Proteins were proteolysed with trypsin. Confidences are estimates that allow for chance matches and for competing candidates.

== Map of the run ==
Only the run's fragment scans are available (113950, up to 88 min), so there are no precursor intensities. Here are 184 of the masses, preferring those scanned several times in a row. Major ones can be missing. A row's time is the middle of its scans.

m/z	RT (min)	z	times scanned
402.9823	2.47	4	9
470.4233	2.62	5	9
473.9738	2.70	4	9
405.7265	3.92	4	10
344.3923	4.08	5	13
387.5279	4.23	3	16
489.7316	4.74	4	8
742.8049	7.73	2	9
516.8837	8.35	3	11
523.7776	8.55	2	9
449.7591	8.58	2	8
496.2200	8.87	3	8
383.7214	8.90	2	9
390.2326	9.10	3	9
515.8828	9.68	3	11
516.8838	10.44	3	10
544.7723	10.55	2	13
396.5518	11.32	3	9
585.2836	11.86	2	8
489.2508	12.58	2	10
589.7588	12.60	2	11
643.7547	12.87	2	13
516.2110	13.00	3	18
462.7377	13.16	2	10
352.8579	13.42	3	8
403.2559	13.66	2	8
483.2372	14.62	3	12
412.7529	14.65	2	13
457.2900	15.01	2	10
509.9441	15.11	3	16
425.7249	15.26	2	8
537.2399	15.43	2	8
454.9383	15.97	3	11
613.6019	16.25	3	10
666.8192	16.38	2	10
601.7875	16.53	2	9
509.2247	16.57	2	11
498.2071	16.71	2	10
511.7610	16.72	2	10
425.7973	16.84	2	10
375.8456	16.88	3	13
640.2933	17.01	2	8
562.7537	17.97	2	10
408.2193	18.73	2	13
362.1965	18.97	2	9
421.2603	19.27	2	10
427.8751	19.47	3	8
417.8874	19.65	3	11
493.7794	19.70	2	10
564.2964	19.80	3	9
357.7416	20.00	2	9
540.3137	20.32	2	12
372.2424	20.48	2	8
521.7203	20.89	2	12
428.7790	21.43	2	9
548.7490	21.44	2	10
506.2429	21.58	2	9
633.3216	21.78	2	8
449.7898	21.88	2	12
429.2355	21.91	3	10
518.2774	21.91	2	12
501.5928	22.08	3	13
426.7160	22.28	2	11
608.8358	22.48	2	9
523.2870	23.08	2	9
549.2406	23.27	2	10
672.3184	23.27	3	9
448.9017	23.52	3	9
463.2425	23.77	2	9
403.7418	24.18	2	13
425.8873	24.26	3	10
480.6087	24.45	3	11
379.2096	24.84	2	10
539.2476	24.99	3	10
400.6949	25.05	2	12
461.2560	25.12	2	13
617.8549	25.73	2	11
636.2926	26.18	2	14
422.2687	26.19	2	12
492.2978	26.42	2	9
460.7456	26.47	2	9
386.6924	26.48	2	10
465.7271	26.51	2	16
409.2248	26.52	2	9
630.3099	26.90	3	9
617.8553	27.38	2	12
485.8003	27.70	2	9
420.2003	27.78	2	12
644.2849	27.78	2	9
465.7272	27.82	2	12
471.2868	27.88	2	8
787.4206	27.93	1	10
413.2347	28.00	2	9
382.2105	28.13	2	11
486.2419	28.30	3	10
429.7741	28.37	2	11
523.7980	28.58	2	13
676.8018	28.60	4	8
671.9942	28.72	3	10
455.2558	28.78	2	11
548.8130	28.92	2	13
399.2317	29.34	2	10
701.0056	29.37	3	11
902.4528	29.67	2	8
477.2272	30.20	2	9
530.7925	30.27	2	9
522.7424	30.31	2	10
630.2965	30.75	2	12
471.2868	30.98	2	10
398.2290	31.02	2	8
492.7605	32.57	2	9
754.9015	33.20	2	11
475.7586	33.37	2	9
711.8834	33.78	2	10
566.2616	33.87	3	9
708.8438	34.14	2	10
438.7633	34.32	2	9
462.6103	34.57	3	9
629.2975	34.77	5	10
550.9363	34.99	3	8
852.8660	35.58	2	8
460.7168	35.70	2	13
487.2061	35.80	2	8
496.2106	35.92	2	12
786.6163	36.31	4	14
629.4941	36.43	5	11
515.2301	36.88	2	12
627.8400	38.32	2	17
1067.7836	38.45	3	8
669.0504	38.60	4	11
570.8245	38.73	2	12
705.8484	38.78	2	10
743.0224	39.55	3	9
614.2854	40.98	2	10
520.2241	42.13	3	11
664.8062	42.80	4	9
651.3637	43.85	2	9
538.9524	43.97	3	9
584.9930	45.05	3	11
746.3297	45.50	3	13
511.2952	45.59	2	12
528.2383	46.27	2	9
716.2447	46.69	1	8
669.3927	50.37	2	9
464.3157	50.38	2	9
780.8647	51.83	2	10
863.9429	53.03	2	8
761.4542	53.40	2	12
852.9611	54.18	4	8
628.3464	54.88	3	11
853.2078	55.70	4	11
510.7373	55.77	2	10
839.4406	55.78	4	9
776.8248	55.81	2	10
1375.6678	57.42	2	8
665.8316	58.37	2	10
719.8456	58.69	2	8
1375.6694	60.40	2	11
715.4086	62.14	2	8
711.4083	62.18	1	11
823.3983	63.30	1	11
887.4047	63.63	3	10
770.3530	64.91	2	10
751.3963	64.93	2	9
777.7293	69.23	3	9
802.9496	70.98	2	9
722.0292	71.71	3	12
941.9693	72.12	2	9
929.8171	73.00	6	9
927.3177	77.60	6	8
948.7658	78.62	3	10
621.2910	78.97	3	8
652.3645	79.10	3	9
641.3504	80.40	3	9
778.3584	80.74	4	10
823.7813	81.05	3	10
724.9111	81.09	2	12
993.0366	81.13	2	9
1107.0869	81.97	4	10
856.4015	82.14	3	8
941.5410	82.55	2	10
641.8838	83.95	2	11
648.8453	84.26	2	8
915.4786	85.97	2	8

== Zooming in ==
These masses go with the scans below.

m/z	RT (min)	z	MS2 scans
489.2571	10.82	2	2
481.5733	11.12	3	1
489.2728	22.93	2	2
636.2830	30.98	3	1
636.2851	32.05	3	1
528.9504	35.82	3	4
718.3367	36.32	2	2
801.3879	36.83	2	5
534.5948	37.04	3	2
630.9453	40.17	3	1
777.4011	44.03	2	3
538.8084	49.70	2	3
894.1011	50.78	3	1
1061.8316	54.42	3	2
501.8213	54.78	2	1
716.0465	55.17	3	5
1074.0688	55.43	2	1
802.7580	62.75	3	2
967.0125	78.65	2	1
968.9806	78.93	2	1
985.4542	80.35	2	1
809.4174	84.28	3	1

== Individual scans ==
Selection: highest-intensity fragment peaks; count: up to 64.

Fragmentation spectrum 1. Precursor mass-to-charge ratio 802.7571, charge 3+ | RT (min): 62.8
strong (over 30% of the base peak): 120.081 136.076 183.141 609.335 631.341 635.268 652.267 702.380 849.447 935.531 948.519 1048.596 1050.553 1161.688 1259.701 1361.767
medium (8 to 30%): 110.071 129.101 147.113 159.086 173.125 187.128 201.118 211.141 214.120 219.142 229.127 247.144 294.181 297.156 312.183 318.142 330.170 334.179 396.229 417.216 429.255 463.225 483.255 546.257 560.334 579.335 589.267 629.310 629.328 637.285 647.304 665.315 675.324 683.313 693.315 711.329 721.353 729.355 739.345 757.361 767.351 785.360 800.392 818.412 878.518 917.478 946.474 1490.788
Best candidate: VNTVSPGYVETPITVFANQELK 0.90
Marked peaks:
Imm-F	120.081
y1-H2O	129.101
Imm-Y	136.076
y1	147.113
b2	214.120
b3-H2O	297.156
b4-H2O	396.229
int. PGYV	417.216
b5-H2O	483.255
int. PGYVE	546.257
y5	631.341
int. PGYVET	647.304
y6	702.380
b8-H2O	800.392
b8	818.412
y7	849.447
b9	917.478
y8	948.519
y11	1259.701

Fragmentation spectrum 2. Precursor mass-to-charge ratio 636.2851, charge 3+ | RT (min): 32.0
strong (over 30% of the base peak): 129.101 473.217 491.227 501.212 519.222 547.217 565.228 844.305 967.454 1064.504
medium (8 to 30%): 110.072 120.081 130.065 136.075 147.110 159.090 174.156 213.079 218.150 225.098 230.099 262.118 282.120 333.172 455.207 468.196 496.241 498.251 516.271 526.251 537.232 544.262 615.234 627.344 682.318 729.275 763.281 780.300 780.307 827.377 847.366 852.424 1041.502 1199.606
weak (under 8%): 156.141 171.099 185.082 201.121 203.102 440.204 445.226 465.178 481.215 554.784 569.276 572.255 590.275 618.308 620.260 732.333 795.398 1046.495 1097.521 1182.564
Best candidate: SHGWM[Oxidation]NDPNGLWYDAK 0.90
Marked peaks:
Imm-H	110.072
y1-H2O	129.101
Imm-Y	136.075
Imm-W	159.090
y2-NH3	201.121
y2	218.150
b2	225.098
b3	282.120
y3	333.172
a4	440.204
int. WYD	465.178
b4	468.196
y4	496.241
b5	615.234
y5	682.318
b6	729.275
b7-CH4SO	780.307
y6	795.398
b7	844.305
y7	852.424
y9-NH3	1046.495

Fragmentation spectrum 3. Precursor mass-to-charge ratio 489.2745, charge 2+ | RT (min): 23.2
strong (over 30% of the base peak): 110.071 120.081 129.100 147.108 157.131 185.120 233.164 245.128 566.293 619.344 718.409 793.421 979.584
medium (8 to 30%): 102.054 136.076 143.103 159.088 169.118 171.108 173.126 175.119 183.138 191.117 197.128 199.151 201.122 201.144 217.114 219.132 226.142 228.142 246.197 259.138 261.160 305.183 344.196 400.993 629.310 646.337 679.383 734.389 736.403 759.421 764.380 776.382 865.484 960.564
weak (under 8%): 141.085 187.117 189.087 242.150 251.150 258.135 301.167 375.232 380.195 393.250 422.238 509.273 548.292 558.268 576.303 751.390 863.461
Best candidate: ALGGLGSGFAK 0.99
Marked peaks:
Imm-F	120.081
a2	157.131
y2-NH3	201.122
b3	242.150
y4	422.238
y5	509.273
y6-H2O	548.292
y6	566.293
y7	679.383
y8	736.403
y9-NH3	776.382
y9	793.421

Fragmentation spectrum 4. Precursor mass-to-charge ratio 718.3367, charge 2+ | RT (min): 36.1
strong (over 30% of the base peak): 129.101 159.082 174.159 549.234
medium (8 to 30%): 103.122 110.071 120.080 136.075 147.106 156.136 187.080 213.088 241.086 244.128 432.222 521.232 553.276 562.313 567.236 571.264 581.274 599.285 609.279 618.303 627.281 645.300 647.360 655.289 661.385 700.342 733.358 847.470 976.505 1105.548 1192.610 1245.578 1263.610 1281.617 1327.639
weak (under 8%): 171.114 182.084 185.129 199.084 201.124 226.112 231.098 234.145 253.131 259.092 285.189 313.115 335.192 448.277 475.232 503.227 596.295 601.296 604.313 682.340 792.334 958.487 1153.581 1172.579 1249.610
Best candidate: DAGSEEWVNLTSK 0.99
Marked peaks:
y1-H2O	129.101
y2	234.145
b4-H2O	313.115
y3	335.192
y4	448.277
y9^2	553.276
y5	562.313
y6	661.385
y7	847.470
y8-H2O	958.487
y8	976.505
y9	1105.548
y11	1249.610

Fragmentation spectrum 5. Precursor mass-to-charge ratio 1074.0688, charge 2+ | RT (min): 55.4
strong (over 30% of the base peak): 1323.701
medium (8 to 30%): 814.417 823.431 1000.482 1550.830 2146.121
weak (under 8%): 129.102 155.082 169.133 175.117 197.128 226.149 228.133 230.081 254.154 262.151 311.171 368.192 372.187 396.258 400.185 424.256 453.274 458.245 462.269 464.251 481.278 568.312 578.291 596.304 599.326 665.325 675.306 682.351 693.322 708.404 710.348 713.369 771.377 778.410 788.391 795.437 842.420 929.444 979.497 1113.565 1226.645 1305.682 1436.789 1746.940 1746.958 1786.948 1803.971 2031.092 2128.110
Best candidate: DGGLGPVNIPLIADTNHSLSR via the M+1 peak 0.99
Marked peaks:
int. GP	155.082
int. PV-CO	169.133
y1	175.117
int. PV	197.128
int. NI	228.133
y2	262.151
int. PVN	311.171
int. GPVN	368.192
a5	372.187
b5	400.185
int. PVNI	424.256
y4	462.269
a7	568.312
b7-H2O	578.291
b7	596.304
y5	599.326
a8	682.351
b8-NH3	693.322
b8	710.348
y6	713.369
a9	795.437
y7	814.417
b9	823.431
y8	929.444
y9	1000.482
y10	1113.565
y11	1226.645
y12-H2O	1305.682
y12	1323.701
y13	1436.789
y14	1550.830
y16	1746.958
y17-NH3	1786.948
y17	1803.971
y20	2031.092
prec	2146.121

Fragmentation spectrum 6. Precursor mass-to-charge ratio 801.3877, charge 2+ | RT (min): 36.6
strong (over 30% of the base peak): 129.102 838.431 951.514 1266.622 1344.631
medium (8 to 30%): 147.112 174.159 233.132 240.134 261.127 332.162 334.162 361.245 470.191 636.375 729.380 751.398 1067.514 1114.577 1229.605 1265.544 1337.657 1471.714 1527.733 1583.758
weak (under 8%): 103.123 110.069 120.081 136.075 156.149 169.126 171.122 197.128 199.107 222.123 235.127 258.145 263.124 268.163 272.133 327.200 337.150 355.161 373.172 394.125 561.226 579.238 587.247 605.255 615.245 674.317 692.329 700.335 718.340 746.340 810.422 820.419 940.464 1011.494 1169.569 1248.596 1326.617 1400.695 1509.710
Best candidate: EKDDYLSDFQTLK 0.99
Marked peaks:
Imm-F	120.081
y1-H2O	129.102
Imm-Y	136.075
y1	147.112
b2-H2O	240.134
b2	258.145
b3-H2O	355.161
y3	361.245
b3	373.172
int. DDY	394.125
b4-H2O	470.191
y5	636.375
b6-H2O	746.340
y6	751.398
y7-H2O	820.419
y7	838.431
y8	951.514
y9	1114.577
y10	1229.605
y11-H2O	1326.617
y11	1344.631

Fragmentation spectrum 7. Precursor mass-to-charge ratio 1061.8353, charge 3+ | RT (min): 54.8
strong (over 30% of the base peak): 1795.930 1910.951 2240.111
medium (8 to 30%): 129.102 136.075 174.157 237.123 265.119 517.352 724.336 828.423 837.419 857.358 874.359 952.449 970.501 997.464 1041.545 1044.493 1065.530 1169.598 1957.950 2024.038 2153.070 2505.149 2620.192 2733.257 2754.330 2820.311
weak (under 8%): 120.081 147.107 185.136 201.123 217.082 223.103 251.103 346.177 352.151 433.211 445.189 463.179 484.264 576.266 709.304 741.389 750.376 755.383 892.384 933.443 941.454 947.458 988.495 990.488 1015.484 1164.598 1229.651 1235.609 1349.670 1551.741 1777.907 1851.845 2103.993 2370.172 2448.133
Best candidate: ISYSLDGGYTFQHYSDNAVLDINSSNFR 0.90
Marked peaks:
Imm-F	120.081
Imm-Y	136.075
b2	201.123
b3-H2O	346.177
b4-H2O	433.211
y6	724.336
y7	837.419
y8	952.449
y9	1065.530
y10	1164.598
y12	1349.670
y14	1551.741
y16	1851.845
y21	2448.133
y22	2505.149
y23	2620.192
y24	2733.257
y25	2820.311

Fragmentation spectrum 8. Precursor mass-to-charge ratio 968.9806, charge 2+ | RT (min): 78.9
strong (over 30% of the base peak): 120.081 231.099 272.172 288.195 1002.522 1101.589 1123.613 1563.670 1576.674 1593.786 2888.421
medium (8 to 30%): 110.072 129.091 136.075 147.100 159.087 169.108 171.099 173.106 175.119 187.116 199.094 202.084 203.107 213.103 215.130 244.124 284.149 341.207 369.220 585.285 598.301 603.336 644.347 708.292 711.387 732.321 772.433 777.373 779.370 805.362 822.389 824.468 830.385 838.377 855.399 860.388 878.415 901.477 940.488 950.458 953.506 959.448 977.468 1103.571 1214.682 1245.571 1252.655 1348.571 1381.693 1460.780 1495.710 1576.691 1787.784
Best candidate: TEIPDEEGLELIFFER 0.99
Marked peaks:
Imm-F	120.081
y1	175.119
a2	203.107
b2	231.099
y4	598.301
y5	711.387
y6	824.468
y7	953.506
y9	1123.613
y10	1252.655
y11	1381.693
y13	1593.786

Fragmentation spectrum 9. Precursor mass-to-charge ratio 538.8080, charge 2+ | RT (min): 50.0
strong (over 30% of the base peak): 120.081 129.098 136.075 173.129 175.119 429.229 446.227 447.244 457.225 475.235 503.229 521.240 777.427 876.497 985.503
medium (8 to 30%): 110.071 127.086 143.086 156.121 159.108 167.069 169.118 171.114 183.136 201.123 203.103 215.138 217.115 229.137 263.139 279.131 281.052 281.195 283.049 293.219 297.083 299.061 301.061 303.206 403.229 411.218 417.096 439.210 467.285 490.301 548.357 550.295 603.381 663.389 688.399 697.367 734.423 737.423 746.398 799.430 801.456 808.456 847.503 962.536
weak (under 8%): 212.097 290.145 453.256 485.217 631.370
Best candidate: SIAAALFLDR 0.95
Marked peaks:
Imm-F	120.081
a2	173.129
y1	175.119
b2	201.123
y2	290.145
y3	403.229
y4	550.295
y5	663.389
y6	734.423
y8	876.497

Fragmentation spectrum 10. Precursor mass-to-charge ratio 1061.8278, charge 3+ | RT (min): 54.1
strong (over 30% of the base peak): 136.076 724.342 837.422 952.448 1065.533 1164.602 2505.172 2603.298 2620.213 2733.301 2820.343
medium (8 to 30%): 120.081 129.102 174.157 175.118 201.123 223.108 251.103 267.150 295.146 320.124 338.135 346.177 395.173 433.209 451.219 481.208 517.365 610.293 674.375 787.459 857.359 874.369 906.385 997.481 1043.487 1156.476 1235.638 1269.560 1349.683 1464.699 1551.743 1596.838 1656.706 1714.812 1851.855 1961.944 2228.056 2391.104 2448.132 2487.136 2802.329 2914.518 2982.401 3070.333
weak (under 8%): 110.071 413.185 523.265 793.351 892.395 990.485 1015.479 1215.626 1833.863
Same precursor as scan 7. Recurring here: scan 7's y10, y12, y14, y16, y21, y22, y23 and y24.
Best candidate: ISYSLDGGYTFQHYSDNAVLDINSSNFR 0.99
Marked peaks:
Imm-H	110.071
Imm-F	120.081
Imm-Y	136.076
y1	175.118
b2	201.123
int. SY-CO	223.108
int. SY	251.103
int. SYS-H2O	320.124
int. SYS	338.135
b3-H2O	346.177
b4-H2O	433.209
b4	451.219
y4	523.265
y5	610.293
y6	724.342
y7	837.422
y8	952.448
y9	1065.533
y10	1164.602
y11	1235.638
y12	1349.683
y13	1464.699
y14	1551.743
y15	1714.812
y16-H2O	1833.863
y16	1851.855
y17-H2O	1961.944
y19	2228.056
y20	2391.104
y21	2448.132
y22-H2O	2487.136
y22	2505.172
y23	2620.213
y24	2733.301
y25-H2O	2802.329
y27	3070.333

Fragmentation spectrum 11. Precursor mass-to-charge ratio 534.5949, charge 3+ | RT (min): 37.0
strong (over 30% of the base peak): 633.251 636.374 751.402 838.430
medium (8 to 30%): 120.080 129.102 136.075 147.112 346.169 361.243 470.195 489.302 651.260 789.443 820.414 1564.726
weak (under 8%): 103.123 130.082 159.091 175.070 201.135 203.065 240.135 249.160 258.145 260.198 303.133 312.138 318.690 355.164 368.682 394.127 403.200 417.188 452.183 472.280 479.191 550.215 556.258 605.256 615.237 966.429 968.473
The same neutral mass as scan 6, in a different charge state and at about the same time. Shared peaks include scan 6's b2, y1, y3, y5, y6 and y7.
Best candidate: EKDDYLSDFQTLK 0.99
Marked peaks:
Imm-F	120.080
y1-H2O	129.102
Imm-Y	136.075
y1	147.112
int. SD-CO	175.070
int. SD	203.065
b2-H2O	240.135
b2	258.145
y2	260.198
y5^2	318.690
b3-H2O	355.164
y3	361.243
int. DDY	394.127
b7-H2O^2	417.188
b4-H2O	470.195
y4-NH3	472.280
y4	489.302
b5-H2O	633.251
y5	636.374
b5	651.260
y6	751.402
y7-H2O	820.414
y7	838.430

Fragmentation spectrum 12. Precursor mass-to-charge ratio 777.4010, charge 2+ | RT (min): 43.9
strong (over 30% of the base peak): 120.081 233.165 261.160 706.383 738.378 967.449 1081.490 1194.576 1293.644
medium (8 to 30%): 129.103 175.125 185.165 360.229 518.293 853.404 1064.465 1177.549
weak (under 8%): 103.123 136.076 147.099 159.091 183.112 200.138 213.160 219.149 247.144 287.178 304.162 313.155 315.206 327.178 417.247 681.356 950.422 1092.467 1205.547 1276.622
Best candidate: LFVLNNDGYTIER 0.99
Marked peaks:
Imm-F	120.081
Imm-Y	136.076
int. VL-CO	185.165
int. VL	213.160
int. FV-CO	219.149
a2	233.165
int. FV	247.144
b2	261.160
y2	304.162
b3	360.229
y3	417.247
y4	518.293
y5	681.356
y6	738.378
y7	853.404
y8-NH3	950.422
y8	967.449
y9-NH3	1064.465
y9	1081.490
y10-NH3	1177.549
y10	1194.576
y11-NH3	1276.622
y11	1293.644

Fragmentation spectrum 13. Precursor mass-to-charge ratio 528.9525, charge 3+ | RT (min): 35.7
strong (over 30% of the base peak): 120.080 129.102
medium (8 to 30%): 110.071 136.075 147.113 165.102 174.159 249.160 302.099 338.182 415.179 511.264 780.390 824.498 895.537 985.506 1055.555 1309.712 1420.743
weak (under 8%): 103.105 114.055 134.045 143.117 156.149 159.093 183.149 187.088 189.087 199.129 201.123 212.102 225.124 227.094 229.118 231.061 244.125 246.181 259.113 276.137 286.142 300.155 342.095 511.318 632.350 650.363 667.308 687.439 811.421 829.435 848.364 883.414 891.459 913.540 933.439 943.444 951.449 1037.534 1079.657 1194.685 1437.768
Best candidate: FQDDAIAHNLTLVK 0.99
Marked peaks:
Imm-H	110.071
Imm-F	120.080
y1-H2O	129.102
y1	147.113
y2	246.181
b2	276.137
int. DAI	300.155
int. DDA	302.099
int. DDAI	415.179
y6	687.439
y7	824.498
y8	895.537
y10	1079.657
y11	1194.685
y12	1309.712
y13	1437.768

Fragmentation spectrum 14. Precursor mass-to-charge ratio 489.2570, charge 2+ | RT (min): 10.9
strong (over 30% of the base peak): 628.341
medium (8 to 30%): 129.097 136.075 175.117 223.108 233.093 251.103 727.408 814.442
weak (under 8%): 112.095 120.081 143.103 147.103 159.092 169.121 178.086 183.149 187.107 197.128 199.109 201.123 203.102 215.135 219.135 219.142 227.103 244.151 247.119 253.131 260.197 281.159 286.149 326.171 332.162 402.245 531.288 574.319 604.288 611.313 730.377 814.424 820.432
Best candidate: YSVPEVQR 0.99
Marked peaks:
Imm-Y	136.075
y1	175.117
int. SV	187.107
int. VP	197.128
int. PE-CO	199.109
a2	223.108
int. PE	227.103
b2-H2O	233.093
b2	251.103
y2-NH3	286.149
int. VPE	326.171
b3-H2O	332.162
y3	402.245
y4	531.288
y5-NH3	611.313
y5	628.341
y6	727.408
y7	814.442

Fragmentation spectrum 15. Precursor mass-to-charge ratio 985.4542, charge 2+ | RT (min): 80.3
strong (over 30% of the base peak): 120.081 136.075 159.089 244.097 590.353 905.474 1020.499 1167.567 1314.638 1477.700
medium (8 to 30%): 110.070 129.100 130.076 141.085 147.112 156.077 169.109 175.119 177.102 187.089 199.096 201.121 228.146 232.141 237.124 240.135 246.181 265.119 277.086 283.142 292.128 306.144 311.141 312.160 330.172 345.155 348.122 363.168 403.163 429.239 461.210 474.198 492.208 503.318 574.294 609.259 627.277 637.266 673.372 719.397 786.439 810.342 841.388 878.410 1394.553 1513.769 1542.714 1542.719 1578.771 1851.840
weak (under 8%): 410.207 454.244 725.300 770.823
Best candidate: ADGFTYFFDWESGSLVK via the M+1 peak 0.99
Marked peaks:
Imm-F	120.081
Imm-Y	136.075
y1	147.112
Imm-W	159.089
int. TY-CO	237.124
b3	244.097
y2	246.181
int. TY	265.119
int. YF-CO	283.142
int. GFT	306.144
int. YF	311.141
int. WES	403.163
b5-H2O	474.198
b5	492.208
y5	503.318
y6	590.353
b6-H2O	637.266
y7	719.397
y8	905.474
y9	1020.499
y10	1167.567
y11	1314.638
y12	1477.700

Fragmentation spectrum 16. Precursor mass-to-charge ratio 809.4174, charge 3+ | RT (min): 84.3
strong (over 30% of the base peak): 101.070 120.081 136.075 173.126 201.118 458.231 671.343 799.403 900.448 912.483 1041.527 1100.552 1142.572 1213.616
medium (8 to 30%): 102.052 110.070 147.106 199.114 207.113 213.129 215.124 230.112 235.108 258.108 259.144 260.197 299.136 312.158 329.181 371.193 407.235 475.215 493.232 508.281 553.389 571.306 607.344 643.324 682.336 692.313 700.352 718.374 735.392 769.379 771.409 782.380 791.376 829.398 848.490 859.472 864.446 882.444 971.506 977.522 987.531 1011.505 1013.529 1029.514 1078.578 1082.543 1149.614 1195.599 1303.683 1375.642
Best candidate: SIQEIESLEALATEIQYTM[Oxidation]LK 0.99
Marked peaks:
Imm-Q	101.070
Imm-Y	136.075
a2	173.126
int. QE-CO	230.112
int. QE	258.108
y2	260.197
b3-NH3	312.158
b3	329.181
int. IQE	371.193
y3	407.235
b4	458.231
y4	508.281
b5	571.306
y5-CH4SO	607.344
y5	671.343
b6-H2O	682.336
b6	700.352
b7-H2O	769.379
y6-NH3	782.380
y6	799.403
y7-CH4SO	848.490
b8-H2O	882.444
y7	912.483
b9-H2O	1011.505
b9	1029.514
y8	1041.527
y9-CH4SO	1078.578
b10-H2O	1082.543
b10	1100.552
y9	1142.572
y10-CH4SO	1149.614
b11-H2O	1195.599
b11	1213.616

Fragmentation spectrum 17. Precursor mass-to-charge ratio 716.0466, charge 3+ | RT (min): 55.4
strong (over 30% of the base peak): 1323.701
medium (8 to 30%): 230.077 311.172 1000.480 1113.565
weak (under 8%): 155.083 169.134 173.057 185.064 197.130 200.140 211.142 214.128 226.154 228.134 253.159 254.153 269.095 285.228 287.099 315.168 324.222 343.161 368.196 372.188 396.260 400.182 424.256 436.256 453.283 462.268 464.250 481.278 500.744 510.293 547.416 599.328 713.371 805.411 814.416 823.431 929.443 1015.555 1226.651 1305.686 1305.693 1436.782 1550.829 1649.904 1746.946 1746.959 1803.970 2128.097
Best candidate: DGGLGPVNIPLIADTNHSLSR 0.99
Marked peaks:
int. GP	155.083
int. PV-CO	169.134
b2	173.057
int. PV	197.130
int. NI-CO	200.140
int. IP	211.142
int. NI	228.134
b3	230.077
int. PVN	311.172
a4	315.168
b4	343.161
a5	372.188
b5	400.182
int. PVNI	424.256
y4	462.268
y9^2	500.744
int. PLIAD	510.293
y5	599.328
y6	713.371
y7	814.416
b9	823.431
y8	929.443
y9	1000.480
b11-H2O	1015.555
y10	1113.565
y11	1226.651
y12-H2O	1305.693
y12	1323.701
y13	1436.782
y14	1550.829
y15	1649.904
y16	1746.946
y17	1803.970

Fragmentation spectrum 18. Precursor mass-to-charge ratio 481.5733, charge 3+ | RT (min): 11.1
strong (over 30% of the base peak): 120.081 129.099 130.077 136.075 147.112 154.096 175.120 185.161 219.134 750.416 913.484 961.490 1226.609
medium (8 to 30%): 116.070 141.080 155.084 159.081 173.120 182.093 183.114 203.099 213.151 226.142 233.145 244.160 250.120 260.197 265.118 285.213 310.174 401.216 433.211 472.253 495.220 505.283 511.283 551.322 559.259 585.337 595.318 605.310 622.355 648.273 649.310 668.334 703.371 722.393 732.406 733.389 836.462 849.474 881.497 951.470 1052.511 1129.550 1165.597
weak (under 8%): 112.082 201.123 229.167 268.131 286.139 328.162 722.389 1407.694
Best candidate: NYLTNDHLAPER 0.99
Marked peaks:
Imm-Y	136.075
y1	175.120
a2	250.120
y3	401.216
y4	472.253
y5	585.337
y6	722.393
y8	951.470
y9	1052.511
y10	1165.597

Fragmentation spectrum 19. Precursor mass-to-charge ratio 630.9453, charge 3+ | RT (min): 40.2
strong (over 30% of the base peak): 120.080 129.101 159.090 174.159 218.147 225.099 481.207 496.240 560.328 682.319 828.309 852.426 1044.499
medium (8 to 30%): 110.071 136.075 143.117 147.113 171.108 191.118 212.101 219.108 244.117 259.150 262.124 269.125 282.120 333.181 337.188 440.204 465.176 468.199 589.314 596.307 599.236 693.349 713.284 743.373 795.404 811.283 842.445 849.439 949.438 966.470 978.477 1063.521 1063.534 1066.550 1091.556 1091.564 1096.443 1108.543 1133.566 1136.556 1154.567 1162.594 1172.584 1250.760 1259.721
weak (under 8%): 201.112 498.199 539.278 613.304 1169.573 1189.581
Compared with scan 2, this peptide measures about 16.02 Da lighter. Shared peaks include that scan's b3, b4, y2, y3, y4, y5, y6 and y7.
Best candidate: SHGWMNDPNGLWYDAK 0.99
Marked peaks:
Imm-H	110.071
y1-H2O	129.101
Imm-Y	136.075
y1	147.113
Imm-W	159.090
y2	218.147
b2	225.099
int. PNG	269.125
b3	282.120
y3	333.181
a4	440.204
int. WYD	465.176
b4	468.199
y4	496.240
b5	599.236
y5	682.319
b6	713.284
y6	795.404
b7-NH3	811.283
b7	828.309
y7	852.426
y8-NH3	949.438
y8	966.470
y9	1063.521

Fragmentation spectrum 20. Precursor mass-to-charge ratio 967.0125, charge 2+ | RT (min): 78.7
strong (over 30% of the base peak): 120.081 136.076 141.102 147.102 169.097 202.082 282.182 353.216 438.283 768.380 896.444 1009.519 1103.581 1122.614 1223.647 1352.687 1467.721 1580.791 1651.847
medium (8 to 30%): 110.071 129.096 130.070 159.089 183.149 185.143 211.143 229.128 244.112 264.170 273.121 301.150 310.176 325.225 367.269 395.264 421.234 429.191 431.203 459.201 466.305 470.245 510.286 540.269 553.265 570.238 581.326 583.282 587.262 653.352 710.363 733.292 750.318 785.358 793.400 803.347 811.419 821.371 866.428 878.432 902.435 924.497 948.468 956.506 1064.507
Best candidate: APLAIDETLLQDLTEYK 0.99
Marked peaks:
Imm-Y	136.076
a2	141.102
b2	169.097
int. PL-CO	183.149
int. PL	211.143
b3-H2O	264.170
b3	282.182
y2	310.176
a4	325.225
b4	353.216
int. PLAI	395.264
b5	466.305
y4	540.269
b6	581.326
y5	653.352
b7	710.363
y6	768.380
b8-H2O	793.400
b8	811.419
y7-H2O	878.432
y7	896.444
b9	924.497
y8	1009.519
y9	1122.614
y10	1223.647
y11	1352.687
y12	1467.721
y13	1580.791
y14	1651.847

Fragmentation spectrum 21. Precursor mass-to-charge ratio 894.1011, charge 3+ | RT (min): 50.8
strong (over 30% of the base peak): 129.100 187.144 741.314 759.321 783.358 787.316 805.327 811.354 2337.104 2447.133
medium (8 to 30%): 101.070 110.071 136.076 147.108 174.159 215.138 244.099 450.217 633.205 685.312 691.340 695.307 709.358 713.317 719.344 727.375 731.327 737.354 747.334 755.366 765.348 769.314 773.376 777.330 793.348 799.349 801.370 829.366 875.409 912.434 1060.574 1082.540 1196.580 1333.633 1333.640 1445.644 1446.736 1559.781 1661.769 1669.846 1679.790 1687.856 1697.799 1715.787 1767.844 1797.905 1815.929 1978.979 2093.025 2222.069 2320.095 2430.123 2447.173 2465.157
Best candidate: TLQDENYQQLLHNGILGYETSDK via the M+1 peak 0.98
Marked peaks:
Imm-Q	101.070
Imm-H	110.071
Imm-Y	136.076
a2	187.144
b2	215.138
y4	450.217
y7	799.349
y8	912.434
y10	1082.540
y11	1196.580
y12	1333.640
y13	1446.736
y14	1559.781
y15-H2O	1669.846
y15	1687.856
b15	1767.844
y16-H2O	1797.905
y16	1815.929
y17	1978.979
y18	2093.025
y19	2222.069
y20-NH3	2320.095
y20	2337.104
y21-H2O	2447.133
y21	2465.157

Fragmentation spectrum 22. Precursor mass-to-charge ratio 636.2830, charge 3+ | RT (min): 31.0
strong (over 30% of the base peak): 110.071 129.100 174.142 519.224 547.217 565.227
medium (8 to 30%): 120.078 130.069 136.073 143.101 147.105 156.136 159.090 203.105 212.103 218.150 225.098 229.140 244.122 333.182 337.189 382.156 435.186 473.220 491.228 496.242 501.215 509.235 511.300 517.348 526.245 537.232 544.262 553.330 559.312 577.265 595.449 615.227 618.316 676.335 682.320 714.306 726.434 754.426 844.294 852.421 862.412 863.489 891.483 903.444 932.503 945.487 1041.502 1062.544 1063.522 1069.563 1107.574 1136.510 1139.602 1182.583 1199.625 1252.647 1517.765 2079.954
Same precursor as scan 2. The peaks in common include scan 2's b2, b5, b7, y2, y3, y4, y5 and y7.
Best candidate: SHGWM[Oxidation]NDPNGLWYDAK 0.80 / SHGW[Oxidation]MNDPNGLWYDAK 0.05
Localization is not certain.
Marked peaks for the leading candidate:
Imm-H	110.071
Imm-Y	136.073
Imm-W	159.090
y2	218.150
b2	225.098
y3	333.182
y4	496.242
b5	615.227
y5	682.320
b7	844.294
y7	852.421
y9	1063.522

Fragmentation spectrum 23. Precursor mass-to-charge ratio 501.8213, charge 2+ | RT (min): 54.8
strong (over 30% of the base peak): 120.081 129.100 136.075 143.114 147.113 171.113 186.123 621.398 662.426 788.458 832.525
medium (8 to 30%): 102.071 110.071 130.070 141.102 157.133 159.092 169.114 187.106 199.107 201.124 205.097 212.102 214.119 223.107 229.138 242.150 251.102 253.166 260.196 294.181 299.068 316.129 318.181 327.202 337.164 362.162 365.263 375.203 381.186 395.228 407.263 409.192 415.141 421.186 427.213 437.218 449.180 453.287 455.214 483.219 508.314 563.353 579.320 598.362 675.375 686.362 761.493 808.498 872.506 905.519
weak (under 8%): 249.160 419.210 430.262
Best candidate: GIAVVGVFLK 0.98
Marked peaks:
Imm-F	120.081
y1-H2O	129.100
y1	147.113
b2	171.113
b3	242.150
y2	260.196
int. AVVG	327.202
y3	407.263
y5	563.353
y6	662.426
y7	761.493
y8	832.525

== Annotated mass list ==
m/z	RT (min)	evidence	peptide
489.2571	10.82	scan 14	YSVPEVQR
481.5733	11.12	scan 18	NYLTNDHLAPER
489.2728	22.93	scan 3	ALGGLGSGFAK
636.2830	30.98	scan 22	SHGWM[Oxidation]NDPNGLWYDAK (site uncertain)
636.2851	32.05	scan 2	SHGWM[Oxidation]NDPNGLWYDAK
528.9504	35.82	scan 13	FQDDAIAHNLTLVK
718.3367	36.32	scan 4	DAGSEEWVNLTSK
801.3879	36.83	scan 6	EKDDYLSDFQTLK
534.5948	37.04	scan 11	EKDDYLSDFQTLK
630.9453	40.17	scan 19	SHGWMNDPNGLWYDAK
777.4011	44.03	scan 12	LFVLNNDGYTIER
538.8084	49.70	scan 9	SIAAALFLDR
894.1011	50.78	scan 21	TLQDENYQQLLHNGILGYETSDK via the M+1 peak
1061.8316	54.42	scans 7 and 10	ISYSLDGGYTFQHYSDNAVLDINSSNFR
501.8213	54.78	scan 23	GIAVVGVFLK
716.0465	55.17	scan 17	DGGLGPVNIPLIADTNHSLSR
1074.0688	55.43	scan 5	DGGLGPVNIPLIADTNHSLSR via the M+1 peak
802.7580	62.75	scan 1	VNTVSPGYVETPITVFANQELK
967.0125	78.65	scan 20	APLAIDETLLQDLTEYK
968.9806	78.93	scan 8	TEIPDEEGLELIFFER
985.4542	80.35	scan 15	ADGFTYFFDWESGSLVK via the M+1 peak
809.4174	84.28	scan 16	SIQEIESLEALATEIQYTM[Oxidation]LK